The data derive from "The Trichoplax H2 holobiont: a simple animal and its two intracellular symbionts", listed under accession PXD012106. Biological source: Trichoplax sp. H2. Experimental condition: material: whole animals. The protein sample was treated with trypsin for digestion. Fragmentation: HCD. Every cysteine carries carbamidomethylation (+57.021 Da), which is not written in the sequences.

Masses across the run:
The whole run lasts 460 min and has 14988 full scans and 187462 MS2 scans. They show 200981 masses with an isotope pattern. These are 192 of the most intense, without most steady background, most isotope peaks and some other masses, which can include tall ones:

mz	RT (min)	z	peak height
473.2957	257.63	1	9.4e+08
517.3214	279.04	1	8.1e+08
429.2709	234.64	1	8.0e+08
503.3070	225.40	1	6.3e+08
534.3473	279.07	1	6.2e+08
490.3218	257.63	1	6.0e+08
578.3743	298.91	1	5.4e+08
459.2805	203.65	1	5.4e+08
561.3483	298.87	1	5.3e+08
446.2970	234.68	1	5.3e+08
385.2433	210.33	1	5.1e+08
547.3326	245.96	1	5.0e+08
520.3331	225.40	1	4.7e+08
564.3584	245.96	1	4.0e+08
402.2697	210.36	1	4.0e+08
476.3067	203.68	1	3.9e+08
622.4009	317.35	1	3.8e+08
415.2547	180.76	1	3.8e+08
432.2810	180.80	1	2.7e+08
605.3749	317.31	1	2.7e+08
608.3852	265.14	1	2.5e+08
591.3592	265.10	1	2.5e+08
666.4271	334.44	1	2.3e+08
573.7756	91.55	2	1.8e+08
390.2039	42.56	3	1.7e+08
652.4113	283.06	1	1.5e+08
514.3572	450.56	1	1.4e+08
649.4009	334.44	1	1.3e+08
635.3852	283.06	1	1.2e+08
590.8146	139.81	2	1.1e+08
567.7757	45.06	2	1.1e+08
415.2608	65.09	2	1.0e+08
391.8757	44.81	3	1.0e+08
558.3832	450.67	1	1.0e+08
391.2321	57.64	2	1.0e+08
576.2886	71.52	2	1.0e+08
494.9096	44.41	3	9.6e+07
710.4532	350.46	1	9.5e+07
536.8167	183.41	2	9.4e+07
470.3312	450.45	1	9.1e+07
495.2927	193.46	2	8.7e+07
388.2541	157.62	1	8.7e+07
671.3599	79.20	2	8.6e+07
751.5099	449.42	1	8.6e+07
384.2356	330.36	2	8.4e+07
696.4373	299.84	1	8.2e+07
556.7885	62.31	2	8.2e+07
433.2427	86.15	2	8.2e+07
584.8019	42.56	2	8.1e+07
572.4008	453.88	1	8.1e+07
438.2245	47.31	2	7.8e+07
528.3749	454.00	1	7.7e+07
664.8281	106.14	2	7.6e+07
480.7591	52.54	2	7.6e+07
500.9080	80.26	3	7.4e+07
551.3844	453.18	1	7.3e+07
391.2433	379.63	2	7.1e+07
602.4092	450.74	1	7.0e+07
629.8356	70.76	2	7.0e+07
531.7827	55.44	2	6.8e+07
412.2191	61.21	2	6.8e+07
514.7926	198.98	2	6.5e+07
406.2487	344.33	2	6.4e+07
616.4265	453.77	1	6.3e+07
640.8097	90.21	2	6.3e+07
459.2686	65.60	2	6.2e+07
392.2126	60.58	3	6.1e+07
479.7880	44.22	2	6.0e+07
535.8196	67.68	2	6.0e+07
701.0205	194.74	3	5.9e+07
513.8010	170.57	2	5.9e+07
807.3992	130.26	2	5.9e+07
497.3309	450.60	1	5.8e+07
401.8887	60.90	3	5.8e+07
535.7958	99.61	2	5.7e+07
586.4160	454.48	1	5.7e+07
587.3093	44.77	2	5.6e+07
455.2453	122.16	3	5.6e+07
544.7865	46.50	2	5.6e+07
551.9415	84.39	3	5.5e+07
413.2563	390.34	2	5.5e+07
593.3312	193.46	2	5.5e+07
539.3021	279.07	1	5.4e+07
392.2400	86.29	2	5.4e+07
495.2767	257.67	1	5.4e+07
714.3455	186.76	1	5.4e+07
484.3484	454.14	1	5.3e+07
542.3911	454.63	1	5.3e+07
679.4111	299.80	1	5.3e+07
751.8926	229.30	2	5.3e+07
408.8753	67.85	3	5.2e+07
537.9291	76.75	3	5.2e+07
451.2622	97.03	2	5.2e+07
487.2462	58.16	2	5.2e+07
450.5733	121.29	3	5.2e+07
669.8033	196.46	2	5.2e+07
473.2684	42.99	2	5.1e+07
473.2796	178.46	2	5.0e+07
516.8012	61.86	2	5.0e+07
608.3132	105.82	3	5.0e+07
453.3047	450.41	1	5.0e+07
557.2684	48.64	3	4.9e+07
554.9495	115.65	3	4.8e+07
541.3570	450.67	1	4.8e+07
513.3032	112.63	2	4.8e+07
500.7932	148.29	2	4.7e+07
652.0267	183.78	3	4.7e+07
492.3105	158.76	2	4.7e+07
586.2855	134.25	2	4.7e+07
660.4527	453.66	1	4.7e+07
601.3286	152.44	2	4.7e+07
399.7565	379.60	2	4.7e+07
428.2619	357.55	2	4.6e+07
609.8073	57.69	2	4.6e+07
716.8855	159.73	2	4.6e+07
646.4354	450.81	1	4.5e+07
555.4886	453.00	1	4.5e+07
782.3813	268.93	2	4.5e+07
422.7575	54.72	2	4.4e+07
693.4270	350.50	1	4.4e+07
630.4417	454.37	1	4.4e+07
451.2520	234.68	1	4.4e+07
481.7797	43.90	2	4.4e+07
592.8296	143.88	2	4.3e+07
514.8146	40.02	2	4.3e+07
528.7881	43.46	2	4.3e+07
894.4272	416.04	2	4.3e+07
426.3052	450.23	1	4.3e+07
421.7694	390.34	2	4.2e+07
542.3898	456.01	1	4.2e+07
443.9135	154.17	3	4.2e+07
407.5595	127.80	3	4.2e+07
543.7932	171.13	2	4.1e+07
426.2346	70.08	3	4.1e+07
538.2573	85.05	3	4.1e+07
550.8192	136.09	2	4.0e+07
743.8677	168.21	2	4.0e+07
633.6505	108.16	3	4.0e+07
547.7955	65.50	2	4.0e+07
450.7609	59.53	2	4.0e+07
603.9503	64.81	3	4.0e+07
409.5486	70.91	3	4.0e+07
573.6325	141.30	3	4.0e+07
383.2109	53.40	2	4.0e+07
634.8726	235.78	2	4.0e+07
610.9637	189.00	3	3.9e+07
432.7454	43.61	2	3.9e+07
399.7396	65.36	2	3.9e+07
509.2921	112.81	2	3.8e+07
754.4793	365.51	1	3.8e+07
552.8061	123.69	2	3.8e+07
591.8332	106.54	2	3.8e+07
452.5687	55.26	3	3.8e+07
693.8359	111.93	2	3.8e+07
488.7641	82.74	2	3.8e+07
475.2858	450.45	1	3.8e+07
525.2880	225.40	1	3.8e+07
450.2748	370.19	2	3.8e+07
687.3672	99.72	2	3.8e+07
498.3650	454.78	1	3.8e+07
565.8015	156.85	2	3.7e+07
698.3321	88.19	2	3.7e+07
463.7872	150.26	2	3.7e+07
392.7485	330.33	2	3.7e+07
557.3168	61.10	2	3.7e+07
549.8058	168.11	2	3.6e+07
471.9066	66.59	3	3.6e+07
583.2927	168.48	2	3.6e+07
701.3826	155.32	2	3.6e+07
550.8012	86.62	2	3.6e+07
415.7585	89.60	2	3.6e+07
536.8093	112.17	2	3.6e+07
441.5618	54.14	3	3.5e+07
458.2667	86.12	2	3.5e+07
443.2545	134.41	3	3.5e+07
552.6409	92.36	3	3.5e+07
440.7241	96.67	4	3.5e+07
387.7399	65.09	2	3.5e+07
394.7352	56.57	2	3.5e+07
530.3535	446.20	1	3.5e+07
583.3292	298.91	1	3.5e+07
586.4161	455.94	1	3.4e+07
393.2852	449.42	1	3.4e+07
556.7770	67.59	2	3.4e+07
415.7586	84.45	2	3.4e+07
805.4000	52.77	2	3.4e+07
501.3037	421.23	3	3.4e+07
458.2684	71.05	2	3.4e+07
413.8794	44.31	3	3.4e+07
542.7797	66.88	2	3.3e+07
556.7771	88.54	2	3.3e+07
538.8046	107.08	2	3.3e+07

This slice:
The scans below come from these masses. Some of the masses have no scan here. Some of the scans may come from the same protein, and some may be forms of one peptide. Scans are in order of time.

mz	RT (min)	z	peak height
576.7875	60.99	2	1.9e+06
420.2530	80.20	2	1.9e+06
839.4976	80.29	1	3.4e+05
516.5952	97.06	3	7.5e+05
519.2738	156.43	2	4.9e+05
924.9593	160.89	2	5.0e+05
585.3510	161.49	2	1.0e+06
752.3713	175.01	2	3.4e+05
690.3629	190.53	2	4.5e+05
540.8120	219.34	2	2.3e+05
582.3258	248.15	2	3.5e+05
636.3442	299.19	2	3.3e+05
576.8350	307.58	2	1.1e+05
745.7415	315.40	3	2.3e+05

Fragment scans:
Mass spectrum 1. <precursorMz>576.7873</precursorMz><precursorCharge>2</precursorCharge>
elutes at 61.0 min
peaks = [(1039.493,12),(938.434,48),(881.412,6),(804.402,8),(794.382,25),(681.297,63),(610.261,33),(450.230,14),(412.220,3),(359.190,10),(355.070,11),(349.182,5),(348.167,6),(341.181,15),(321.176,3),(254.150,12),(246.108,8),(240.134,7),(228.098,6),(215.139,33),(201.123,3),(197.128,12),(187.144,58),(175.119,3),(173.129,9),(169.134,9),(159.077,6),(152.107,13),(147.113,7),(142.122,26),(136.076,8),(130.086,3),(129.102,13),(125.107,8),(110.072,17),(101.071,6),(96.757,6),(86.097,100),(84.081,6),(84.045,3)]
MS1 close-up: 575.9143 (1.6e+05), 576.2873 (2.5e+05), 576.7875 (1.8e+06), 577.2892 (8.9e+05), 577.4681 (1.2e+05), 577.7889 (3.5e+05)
Assignment: LTGSLACTSSR
Certainty: high, 99%
Fragment matches:
| m/z | ion |
|---|---|
| 86.097 | imm(L/I) |
| 681.297 | y6 |
| 187.144 | a2 |
| 938.434 | y9 |
| 215.139 | b2 |
| 610.261 | y5 |
| 794.382 | y7 |
| 341.181 | b4-18 |
| 450.230 | y4 |
| 197.128 | b2-18 |
| 254.150 | b3-18 |
| 359.190 | b4 |
| 173.129 | internal-SL-28 |
| 246.108 | internal-TGS |
| 228.098 | internal-TGS-18 |
| 881.412 | y8 |
| 159.077 | internal-TG |
| 349.182 | y3 |
| 201.123 | internal-SL |
| 175.119 | y1 |

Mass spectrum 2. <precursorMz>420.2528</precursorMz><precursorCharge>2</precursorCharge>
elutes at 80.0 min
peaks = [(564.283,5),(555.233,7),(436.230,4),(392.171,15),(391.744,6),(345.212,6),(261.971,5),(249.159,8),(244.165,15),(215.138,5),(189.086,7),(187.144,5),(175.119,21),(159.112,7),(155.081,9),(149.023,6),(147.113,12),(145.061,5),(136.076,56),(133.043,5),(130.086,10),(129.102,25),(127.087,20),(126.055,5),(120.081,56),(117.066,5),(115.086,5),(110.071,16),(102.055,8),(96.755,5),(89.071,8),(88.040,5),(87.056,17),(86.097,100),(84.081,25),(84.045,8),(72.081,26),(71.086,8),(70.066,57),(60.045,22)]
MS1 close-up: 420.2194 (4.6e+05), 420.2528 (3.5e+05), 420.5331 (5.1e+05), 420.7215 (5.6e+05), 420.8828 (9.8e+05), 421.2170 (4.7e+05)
Assignment: GPNLITPK
Certainty: high, 99%
Fragment matches:
| m/z | ion |
|---|---|
| 86.097 | imm(L/I) |
| 70.066 | imm(P) |
| 129.102 | y1-18 |
| 84.081 | imm(K-17) |
| 127.087 | a2 |
| 87.056 | imm(N) |
| 244.165 | y2 |
| 147.113 | y1 |
| 130.086 | y1-17 |
| 155.081 | b2 |
| 345.212 | y3 |
| 391.744 | y7^2 |

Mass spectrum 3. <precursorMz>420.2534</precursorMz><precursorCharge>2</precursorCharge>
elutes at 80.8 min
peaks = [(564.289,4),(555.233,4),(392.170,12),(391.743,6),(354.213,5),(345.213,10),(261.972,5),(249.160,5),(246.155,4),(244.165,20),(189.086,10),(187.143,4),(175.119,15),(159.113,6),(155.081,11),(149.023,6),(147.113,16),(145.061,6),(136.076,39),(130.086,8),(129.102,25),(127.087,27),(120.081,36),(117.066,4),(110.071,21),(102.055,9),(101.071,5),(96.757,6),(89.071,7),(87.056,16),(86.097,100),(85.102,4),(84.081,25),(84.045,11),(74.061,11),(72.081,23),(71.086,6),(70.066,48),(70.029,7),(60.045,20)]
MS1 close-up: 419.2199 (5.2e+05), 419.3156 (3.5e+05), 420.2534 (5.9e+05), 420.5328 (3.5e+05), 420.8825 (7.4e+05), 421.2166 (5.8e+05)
Same precursor as scan 2. The peaks in common include that scan's b2, y1, y2, y3 and y7^2.
Assignment: GPNLITPK
Certainty: high, 99%
Fragment matches:
| m/z | ion |
|---|---|
| 86.097 | imm(L/I) |
| 70.066 | imm(P) |
| 127.087 | a2 |
| 84.081 | imm(K-17) |
| 129.102 | y1-18 |
| 244.165 | y2 |
| 87.056 | imm(N) |
| 147.113 | y1 |
| 74.061 | imm(T) |
| 155.081 | b2 |
| 345.213 | y3 |
| 130.086 | y1-17 |
| 391.743 | y7^2 |

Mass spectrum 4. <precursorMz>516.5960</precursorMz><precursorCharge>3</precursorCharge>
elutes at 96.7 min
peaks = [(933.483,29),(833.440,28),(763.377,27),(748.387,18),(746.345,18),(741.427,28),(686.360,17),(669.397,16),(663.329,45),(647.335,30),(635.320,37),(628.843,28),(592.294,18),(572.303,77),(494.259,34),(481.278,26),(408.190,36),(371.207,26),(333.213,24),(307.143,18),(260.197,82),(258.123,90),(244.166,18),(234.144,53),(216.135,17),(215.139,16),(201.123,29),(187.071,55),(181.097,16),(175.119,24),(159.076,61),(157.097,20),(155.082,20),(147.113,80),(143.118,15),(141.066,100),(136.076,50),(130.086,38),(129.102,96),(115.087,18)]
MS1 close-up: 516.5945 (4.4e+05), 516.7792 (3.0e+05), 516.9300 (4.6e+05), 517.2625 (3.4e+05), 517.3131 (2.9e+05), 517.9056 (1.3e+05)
Assignment: unidentified

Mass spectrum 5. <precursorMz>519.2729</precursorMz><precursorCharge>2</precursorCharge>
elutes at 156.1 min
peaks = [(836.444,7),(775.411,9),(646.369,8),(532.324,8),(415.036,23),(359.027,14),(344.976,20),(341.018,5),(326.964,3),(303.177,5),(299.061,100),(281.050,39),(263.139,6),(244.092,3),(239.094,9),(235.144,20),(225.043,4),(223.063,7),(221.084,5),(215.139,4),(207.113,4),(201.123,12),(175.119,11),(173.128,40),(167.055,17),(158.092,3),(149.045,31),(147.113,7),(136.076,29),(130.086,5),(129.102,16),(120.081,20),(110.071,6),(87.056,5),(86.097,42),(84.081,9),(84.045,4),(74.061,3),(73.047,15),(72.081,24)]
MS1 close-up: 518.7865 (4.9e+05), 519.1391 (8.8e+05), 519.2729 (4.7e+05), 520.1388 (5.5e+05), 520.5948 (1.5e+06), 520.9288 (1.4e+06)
Assignment: VYENPFIR
Certainty: medium, 70%
Other candidates: another sequence or form, very low, 30%
Fragment matches:
| m/z | ion |
|---|---|
| 86.097 | imm(L/I) |
| 136.076 | imm(Y) |
| 72.081 | imm(V) |
| 120.081 | imm(F) |
| 235.144 | a2 |
| 175.119 | y1 |
| 775.411 | y6 |
| 532.324 | y4 |
| 646.369 | y5 |
| 263.139 | b2 |
| 87.056 | imm(N) |
| 84.045 | imm(E-18) |
| 158.092 | y1-17 |

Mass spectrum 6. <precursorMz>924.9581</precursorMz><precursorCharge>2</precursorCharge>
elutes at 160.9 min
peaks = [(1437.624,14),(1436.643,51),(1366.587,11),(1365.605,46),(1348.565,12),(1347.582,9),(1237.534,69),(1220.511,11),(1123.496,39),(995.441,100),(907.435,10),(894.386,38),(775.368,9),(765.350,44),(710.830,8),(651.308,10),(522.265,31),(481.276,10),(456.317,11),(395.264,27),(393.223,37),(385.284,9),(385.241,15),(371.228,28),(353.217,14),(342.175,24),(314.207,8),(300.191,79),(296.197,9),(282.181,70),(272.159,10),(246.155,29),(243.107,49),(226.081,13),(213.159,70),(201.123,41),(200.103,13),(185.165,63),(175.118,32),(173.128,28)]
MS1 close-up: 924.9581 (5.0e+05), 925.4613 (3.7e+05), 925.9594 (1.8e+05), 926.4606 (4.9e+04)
Assignment: VLSLAQNQTENEEFAR
Certainty: high, 99%
Fragment matches:
| m/z | ion |
|---|---|
| 995.441 | y8 |
| 300.191 | b3 |
| 213.159 | b2 |
| 282.181 | b3-18 |
| 1237.534 | y10 |
| 185.165 | a2 |
| 1436.643 | y12 |
| 243.107 | internal-QN |
| 1365.605 | y11 |
| 765.350 | y6 |
| 201.123 | internal-LS |
| 1123.496 | y9 |
| 894.386 | y7 |
| 393.223 | y3 |
| 175.118 | y1 |
| 522.265 | y4 |
| 246.155 | y2 |
| 173.128 | internal-LS-28 |
| 395.264 | b4-18 |
| 385.241 | internal-LSLA |
| 200.103 | internal-AQ |
| 1348.565 | y11-17 |
| 1220.511 | y10-17 |
| 651.308 | y5 |
| 272.159 | internal-SLA |
| 775.368 | y13^2 |
| 1347.582 | y11-18 |
| 296.197 | internal-LSL-18 |
| 314.207 | internal-LSL |

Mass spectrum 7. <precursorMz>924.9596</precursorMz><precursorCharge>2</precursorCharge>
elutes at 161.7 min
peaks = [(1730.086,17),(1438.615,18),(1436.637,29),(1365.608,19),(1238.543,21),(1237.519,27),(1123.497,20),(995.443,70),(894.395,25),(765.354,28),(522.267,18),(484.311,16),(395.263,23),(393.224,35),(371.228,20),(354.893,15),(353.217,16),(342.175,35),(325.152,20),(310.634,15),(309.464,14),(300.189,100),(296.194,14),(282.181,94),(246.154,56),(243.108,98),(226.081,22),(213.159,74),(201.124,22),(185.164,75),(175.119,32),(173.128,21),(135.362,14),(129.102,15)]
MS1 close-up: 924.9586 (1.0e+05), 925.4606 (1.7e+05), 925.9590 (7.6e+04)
Same precursor as scan 6. The peaks in common include scan 6's y3, y4, y6, y7, y8, y9, y11 and y12.
Assignment: VLSLAQNQTENEEFAR
Certainty: high, 99%
Fragment matches:
| m/z | ion |
|---|---|
| 300.189 | b3 |
| 243.108 | internal-QN |
| 282.181 | b3-18 |
| 185.164 | a2 |
| 213.159 | b2 |
| 995.443 | y8 |
| 246.154 | y2 |
| 393.224 | y3 |
| 175.119 | y1 |
| 1436.637 | y12 |
| 765.354 | y6 |
| 894.395 | y7 |
| 395.263 | b4-18 |
| 201.124 | internal-LS |
| 173.128 | internal-LS-28 |
| 1123.497 | y9 |
| 1365.608 | y11 |
| 522.267 | y4 |
| 484.311 | b5 |

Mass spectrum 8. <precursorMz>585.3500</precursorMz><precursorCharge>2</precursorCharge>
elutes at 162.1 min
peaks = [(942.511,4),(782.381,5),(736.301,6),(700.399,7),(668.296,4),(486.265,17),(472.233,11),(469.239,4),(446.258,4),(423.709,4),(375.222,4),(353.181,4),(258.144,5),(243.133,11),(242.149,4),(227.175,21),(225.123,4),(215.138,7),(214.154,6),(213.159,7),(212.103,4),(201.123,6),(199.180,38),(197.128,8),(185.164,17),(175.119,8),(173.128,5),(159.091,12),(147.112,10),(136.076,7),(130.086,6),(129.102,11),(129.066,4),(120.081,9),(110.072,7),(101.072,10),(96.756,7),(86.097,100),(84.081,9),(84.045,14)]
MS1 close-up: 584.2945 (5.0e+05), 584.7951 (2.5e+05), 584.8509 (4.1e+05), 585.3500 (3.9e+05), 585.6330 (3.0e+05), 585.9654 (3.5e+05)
Assignment: QLQQLLAVEK
Certainty: fairly high, 90%
Fragment matches:
| m/z | ion |
|---|---|
| 86.097 | imm(L/I) |
| 84.045 | imm(E-18) |
| 129.102 | y1-18 |
| 147.112 | y1 |
| 101.072 | a1 |
| 84.081 | imm(K-17) |
| 214.154 | a2 |
| 130.086 | y1-17 |
| 258.144 | y2-18 |
| 242.149 | b2 |
| 353.181 | b3-17 |
| 375.222 | y3 |
| 446.258 | y4 |
| 225.123 | b2-17 |

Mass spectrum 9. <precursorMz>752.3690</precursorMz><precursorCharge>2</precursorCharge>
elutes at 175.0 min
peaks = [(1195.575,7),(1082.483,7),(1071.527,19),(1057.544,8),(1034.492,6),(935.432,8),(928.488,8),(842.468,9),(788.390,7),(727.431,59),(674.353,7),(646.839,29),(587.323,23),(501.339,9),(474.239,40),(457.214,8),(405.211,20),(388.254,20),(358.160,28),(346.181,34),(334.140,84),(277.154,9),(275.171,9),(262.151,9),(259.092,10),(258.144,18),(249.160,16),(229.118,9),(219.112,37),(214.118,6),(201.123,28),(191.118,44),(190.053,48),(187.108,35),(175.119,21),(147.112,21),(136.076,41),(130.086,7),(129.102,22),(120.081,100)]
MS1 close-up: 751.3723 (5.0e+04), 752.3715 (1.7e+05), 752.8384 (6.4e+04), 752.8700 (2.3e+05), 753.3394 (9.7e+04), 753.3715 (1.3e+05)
Assignment: FADVNDDPELLQK
Certainty: high, 99%
Fragment matches:
| m/z | ion |
|---|---|
| 120.081 | imm(F) |
| 334.140 | b3 |
| 727.431 | y6 |
| 191.118 | a2 |
| 219.112 | b2 |
| 129.102 | y1-18 |
| 147.112 | y1 |
| 388.254 | y3 |
| 1071.527 | y9 |
| 258.144 | y2-17 |
| 501.339 | y4 |
| 275.171 | y2 |
| 130.086 | y1-17 |
| 214.118 | internal-VN |

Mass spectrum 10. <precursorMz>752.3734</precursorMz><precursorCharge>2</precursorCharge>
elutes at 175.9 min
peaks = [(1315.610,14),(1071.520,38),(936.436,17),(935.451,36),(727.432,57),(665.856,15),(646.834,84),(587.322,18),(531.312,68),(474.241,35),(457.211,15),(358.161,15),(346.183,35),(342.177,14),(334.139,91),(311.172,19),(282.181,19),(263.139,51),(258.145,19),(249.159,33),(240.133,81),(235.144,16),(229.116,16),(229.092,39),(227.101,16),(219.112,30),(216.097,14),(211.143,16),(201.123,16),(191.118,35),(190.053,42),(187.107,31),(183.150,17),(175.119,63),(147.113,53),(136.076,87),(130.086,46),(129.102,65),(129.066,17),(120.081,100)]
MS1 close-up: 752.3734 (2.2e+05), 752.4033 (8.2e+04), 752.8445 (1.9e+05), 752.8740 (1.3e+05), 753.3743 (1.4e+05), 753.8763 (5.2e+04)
The same precursor as scan 9. Shared peaks include that scan's b2, b3, y1, y6 and y9.
Assignment: FADVNDDPELLQK
Certainty: fairly high, 90%
Fragment matches:
| m/z | ion |
|---|---|
| 120.081 | imm(F) |
| 334.139 | b3 |
| 129.102 | y1-18 |
| 727.432 | y6 |
| 147.113 | y1 |
| 130.086 | y1-17 |
| 1071.520 | y9 |
| 191.118 | a2 |
| 219.112 | b2 |
| 258.145 | y2-17 |

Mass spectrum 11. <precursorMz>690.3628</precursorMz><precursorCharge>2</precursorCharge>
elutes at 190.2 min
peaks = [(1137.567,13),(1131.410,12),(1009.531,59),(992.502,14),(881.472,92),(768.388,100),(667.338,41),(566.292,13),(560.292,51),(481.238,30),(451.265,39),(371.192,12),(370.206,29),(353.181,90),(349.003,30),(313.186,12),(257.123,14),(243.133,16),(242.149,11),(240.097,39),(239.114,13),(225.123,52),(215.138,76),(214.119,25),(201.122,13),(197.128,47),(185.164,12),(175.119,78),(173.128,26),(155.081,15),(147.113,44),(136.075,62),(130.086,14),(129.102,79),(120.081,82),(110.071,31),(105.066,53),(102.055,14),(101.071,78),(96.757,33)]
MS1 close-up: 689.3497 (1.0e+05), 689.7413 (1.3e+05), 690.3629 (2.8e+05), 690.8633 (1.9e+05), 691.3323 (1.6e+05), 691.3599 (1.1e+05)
Assignment: ELQQLTTDYLR
Certainty: high, 99%
Fragment matches:
| m/z | ion |
|---|---|
| 768.388 | y6 |
| 881.472 | y7 |
| 353.181 | b3-18 |
| 175.119 | y1 |
| 101.071 | imm(Q) |
| 215.138 | a2 |
| 136.075 | imm(Y) |
| 1009.531 | y8 |
| 225.123 | b2-18 |
| 560.292 | y9-18^2 |
| 667.338 | y5 |
| 451.265 | y3 |
| 481.238 | b4-18 |
| 370.206 | internal-LQQ |
| 243.133 | b2 |
| 102.055 | a1 |
| 257.123 | internal-QQ |
| 992.502 | y8-17 |
| 566.292 | y4 |
| 371.192 | b3 |
| 242.149 | internal-LQ |

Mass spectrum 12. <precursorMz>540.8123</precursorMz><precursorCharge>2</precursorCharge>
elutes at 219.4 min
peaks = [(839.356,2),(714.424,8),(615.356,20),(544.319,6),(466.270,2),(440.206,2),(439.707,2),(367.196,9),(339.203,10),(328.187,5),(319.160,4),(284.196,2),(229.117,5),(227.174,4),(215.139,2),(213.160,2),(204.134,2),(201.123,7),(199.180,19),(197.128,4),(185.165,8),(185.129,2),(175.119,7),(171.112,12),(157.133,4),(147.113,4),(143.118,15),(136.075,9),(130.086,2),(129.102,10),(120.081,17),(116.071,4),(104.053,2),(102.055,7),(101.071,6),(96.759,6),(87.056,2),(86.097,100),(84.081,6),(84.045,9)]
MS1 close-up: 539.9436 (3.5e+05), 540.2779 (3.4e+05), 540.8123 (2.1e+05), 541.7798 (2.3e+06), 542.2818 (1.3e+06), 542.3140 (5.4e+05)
Assignment: [Gln->pyro-Glu]-QAALVALQQR
Certainty: fairly high, 90%
Fragment matches:
| m/z | ion |
|---|---|
| 86.097 | imm(L/I) |
| 615.356 | y5 |
| 143.118 | internal-VA-28 |
| 171.112 | internal-VA |
| 339.203 | a4 |
| 367.196 | b4 |
| 84.045 | a1 |
| 714.424 | y6 |
| 185.165 | internal-LV-28 |
| 175.119 | y1 |
| 544.319 | y4 |
| 101.071 | imm(Q) |
| 157.133 | internal-AL-28 |
| 213.160 | internal-LV |
| 284.196 | internal-ALV |
| 185.129 | internal-AL |

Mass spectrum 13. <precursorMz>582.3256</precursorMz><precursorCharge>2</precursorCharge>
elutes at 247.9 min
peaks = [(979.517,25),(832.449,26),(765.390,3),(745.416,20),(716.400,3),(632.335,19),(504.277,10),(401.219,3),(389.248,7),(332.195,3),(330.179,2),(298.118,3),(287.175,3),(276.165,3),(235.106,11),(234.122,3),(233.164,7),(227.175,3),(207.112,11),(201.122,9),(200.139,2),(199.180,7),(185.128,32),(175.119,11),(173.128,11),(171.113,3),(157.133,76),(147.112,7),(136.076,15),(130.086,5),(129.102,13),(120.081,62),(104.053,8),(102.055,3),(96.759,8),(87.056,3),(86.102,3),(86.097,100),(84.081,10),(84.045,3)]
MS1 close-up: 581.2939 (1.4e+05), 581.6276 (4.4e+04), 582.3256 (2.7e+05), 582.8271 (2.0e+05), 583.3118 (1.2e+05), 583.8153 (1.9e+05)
Assignment: AIFSLQDLTR
Certainty: high, 99%
Fragment matches:
| m/z | ion |
|---|---|
| 86.097 | imm(L/I) |
| 157.133 | a2 |
| 120.081 | imm(F) |
| 185.128 | b2 |
| 832.449 | y7 |
| 979.517 | y8 |
| 745.416 | y6 |
| 632.335 | y5 |
| 235.106 | internal-FS |
| 173.128 | internal-SL-28 |
| 175.119 | y1 |
| 207.112 | internal-FS-28 |
| 504.277 | y4 |
| 201.122 | internal-SL |
| 389.248 | y3 |
| 401.219 | b4-18 |
| 84.045 | imm(Q-17) |
| 332.195 | b3 |
| 276.165 | y2 |

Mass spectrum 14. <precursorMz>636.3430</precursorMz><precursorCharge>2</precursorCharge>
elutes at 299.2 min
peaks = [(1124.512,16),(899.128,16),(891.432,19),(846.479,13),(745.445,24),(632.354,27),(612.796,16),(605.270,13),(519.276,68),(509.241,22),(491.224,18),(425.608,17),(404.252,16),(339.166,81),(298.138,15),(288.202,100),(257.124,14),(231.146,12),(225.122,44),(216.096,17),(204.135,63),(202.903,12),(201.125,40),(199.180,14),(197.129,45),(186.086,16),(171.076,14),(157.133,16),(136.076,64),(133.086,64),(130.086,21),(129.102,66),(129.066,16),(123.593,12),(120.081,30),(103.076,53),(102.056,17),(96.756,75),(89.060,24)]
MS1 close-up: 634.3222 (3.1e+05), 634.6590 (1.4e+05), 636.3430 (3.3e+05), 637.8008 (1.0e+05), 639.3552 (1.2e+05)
Assignment: [Gln->pyro-Glu]-QLNSTLIDSLGK
Certainty: high, 99%
Fragment matches:
| m/z | ion |
|---|---|
| 339.166 | b3 |
| 519.276 | y5 |
| 129.102 | y1-18 |
| 204.135 | y2 |
| 197.129 | a2 |
| 225.122 | b2 |
| 632.354 | y6 |
| 745.445 | y7 |
| 509.241 | b5-18 |
| 130.086 | y1-17 |
| 404.252 | y4 |
| 846.479 | y8 |

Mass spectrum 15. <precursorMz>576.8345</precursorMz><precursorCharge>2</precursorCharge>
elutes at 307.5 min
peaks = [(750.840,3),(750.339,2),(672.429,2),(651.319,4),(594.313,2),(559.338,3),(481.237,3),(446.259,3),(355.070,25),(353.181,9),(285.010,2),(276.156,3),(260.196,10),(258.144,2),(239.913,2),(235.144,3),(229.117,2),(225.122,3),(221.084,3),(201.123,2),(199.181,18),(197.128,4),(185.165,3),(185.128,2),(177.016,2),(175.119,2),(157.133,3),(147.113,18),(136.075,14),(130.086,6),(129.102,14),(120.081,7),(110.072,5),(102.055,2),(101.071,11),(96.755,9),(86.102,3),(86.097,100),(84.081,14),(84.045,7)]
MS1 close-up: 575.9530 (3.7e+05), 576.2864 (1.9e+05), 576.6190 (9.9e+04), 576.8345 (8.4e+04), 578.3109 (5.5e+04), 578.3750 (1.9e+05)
Against scan 8, this peptide measures about 17.03 Da lighter. Shared peaks include that scan's y1 and y4. Moved by the same mass: that scan's b2 to 225.122.
Assignment: [Gln->pyro-Glu]-QLQQLLAVEK
Certainty: high, 99%
Fragment matches:
| m/z | ion |
|---|---|
| 86.097 | imm(L/I) |
| 147.113 | y1 |
| 129.102 | y1-18 |
| 84.081 | imm(K-17) |
| 101.071 | imm(Q) |
| 353.181 | b3 |
| 84.045 | a1 |
| 130.086 | y1-17 |
| 197.128 | a2 |
| 559.338 | y5 |
| 225.122 | b2 |
| 481.237 | b4 |
| 446.259 | y4 |
| 276.156 | y2 |
| 157.133 | internal-LA-28 |
| 102.055 | imm(E) |
| 594.313 | b5 |
| 672.429 | y6 |
| 229.117 | internal-VE |
| 201.123 | internal-VE-28 |
| 258.144 | y2-18 |
| 185.128 | internal-LA |

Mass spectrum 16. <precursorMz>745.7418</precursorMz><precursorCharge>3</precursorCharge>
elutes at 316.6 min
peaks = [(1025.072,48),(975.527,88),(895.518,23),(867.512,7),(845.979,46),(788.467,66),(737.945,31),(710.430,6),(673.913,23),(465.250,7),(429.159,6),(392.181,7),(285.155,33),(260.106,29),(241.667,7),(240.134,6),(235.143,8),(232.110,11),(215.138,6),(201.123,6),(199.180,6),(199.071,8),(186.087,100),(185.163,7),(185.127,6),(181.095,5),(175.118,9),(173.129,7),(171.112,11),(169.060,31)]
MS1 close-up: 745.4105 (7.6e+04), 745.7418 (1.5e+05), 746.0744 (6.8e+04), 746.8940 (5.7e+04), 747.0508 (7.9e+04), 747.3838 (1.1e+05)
Assignment: no peptide assigned

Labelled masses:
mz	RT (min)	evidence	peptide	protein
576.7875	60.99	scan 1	LTGSLACTSSR	Uncharacterized protein (B3S2J4)
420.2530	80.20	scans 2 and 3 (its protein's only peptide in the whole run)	GPNLITPK	L-type lectin-like domain-containing protein (B3RU04) (rests on one peptide)
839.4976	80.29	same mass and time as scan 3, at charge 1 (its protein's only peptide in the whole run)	GPNLITPK	L-type lectin-like domain-containing protein (B3RU04) (rests on one peptide)
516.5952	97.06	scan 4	not assigned	-
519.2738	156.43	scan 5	VYENPFIR (uncertain)	Uncharacterized protein (B3S2J4), if the peptide is right
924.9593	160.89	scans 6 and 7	VLSLAQNQTENEEFAR	Pericentriolar material 1 protein C-terminal domain-containing protein (B3SD46)
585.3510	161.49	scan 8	QLQQLLAVEK	Pericentriolar material 1 protein C-terminal domain-containing protein (B3SD46)
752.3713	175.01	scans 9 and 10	FADVNDDPELLQK	Pericentriolar material 1 protein C-terminal domain-containing protein (B3SD46)
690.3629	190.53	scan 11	ELQQLTTDYLR	Pericentriolar material 1 protein C-terminal domain-containing protein (B3SD46)
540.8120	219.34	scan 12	[Gln->pyro-Glu]-QAALVALQQR	Pericentriolar material 1 protein C-terminal domain-containing protein (B3SD46)
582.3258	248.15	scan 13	AIFSLQDLTR	Pericentriolar material 1 protein C-terminal domain-containing protein (B3SD46)
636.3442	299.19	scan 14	[Gln->pyro-Glu]-QLNSTLIDSLGK	Pericentriolar material 1 protein C-terminal domain-containing protein (B3SD46)
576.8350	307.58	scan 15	[Gln->pyro-Glu]-QLQQLLAVEK	Pericentriolar material 1 protein C-terminal domain-containing protein (B3SD46)
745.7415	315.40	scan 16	not assigned	-

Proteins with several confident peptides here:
- Scans 6, 7, 8, 9, 10, 11, 12, 13, 14 and 15: 7 peptides of Pericentriolar material 1 protein C-terminal domain-containing protein (TRIADDRAFT_62202, B3SD46, Trichoplax adhaerens). These scans cover residues 273-282, 333-345, 541-550, 850-860, 863-872, 1090-1105 and 1110-1121 of its 1371 residues.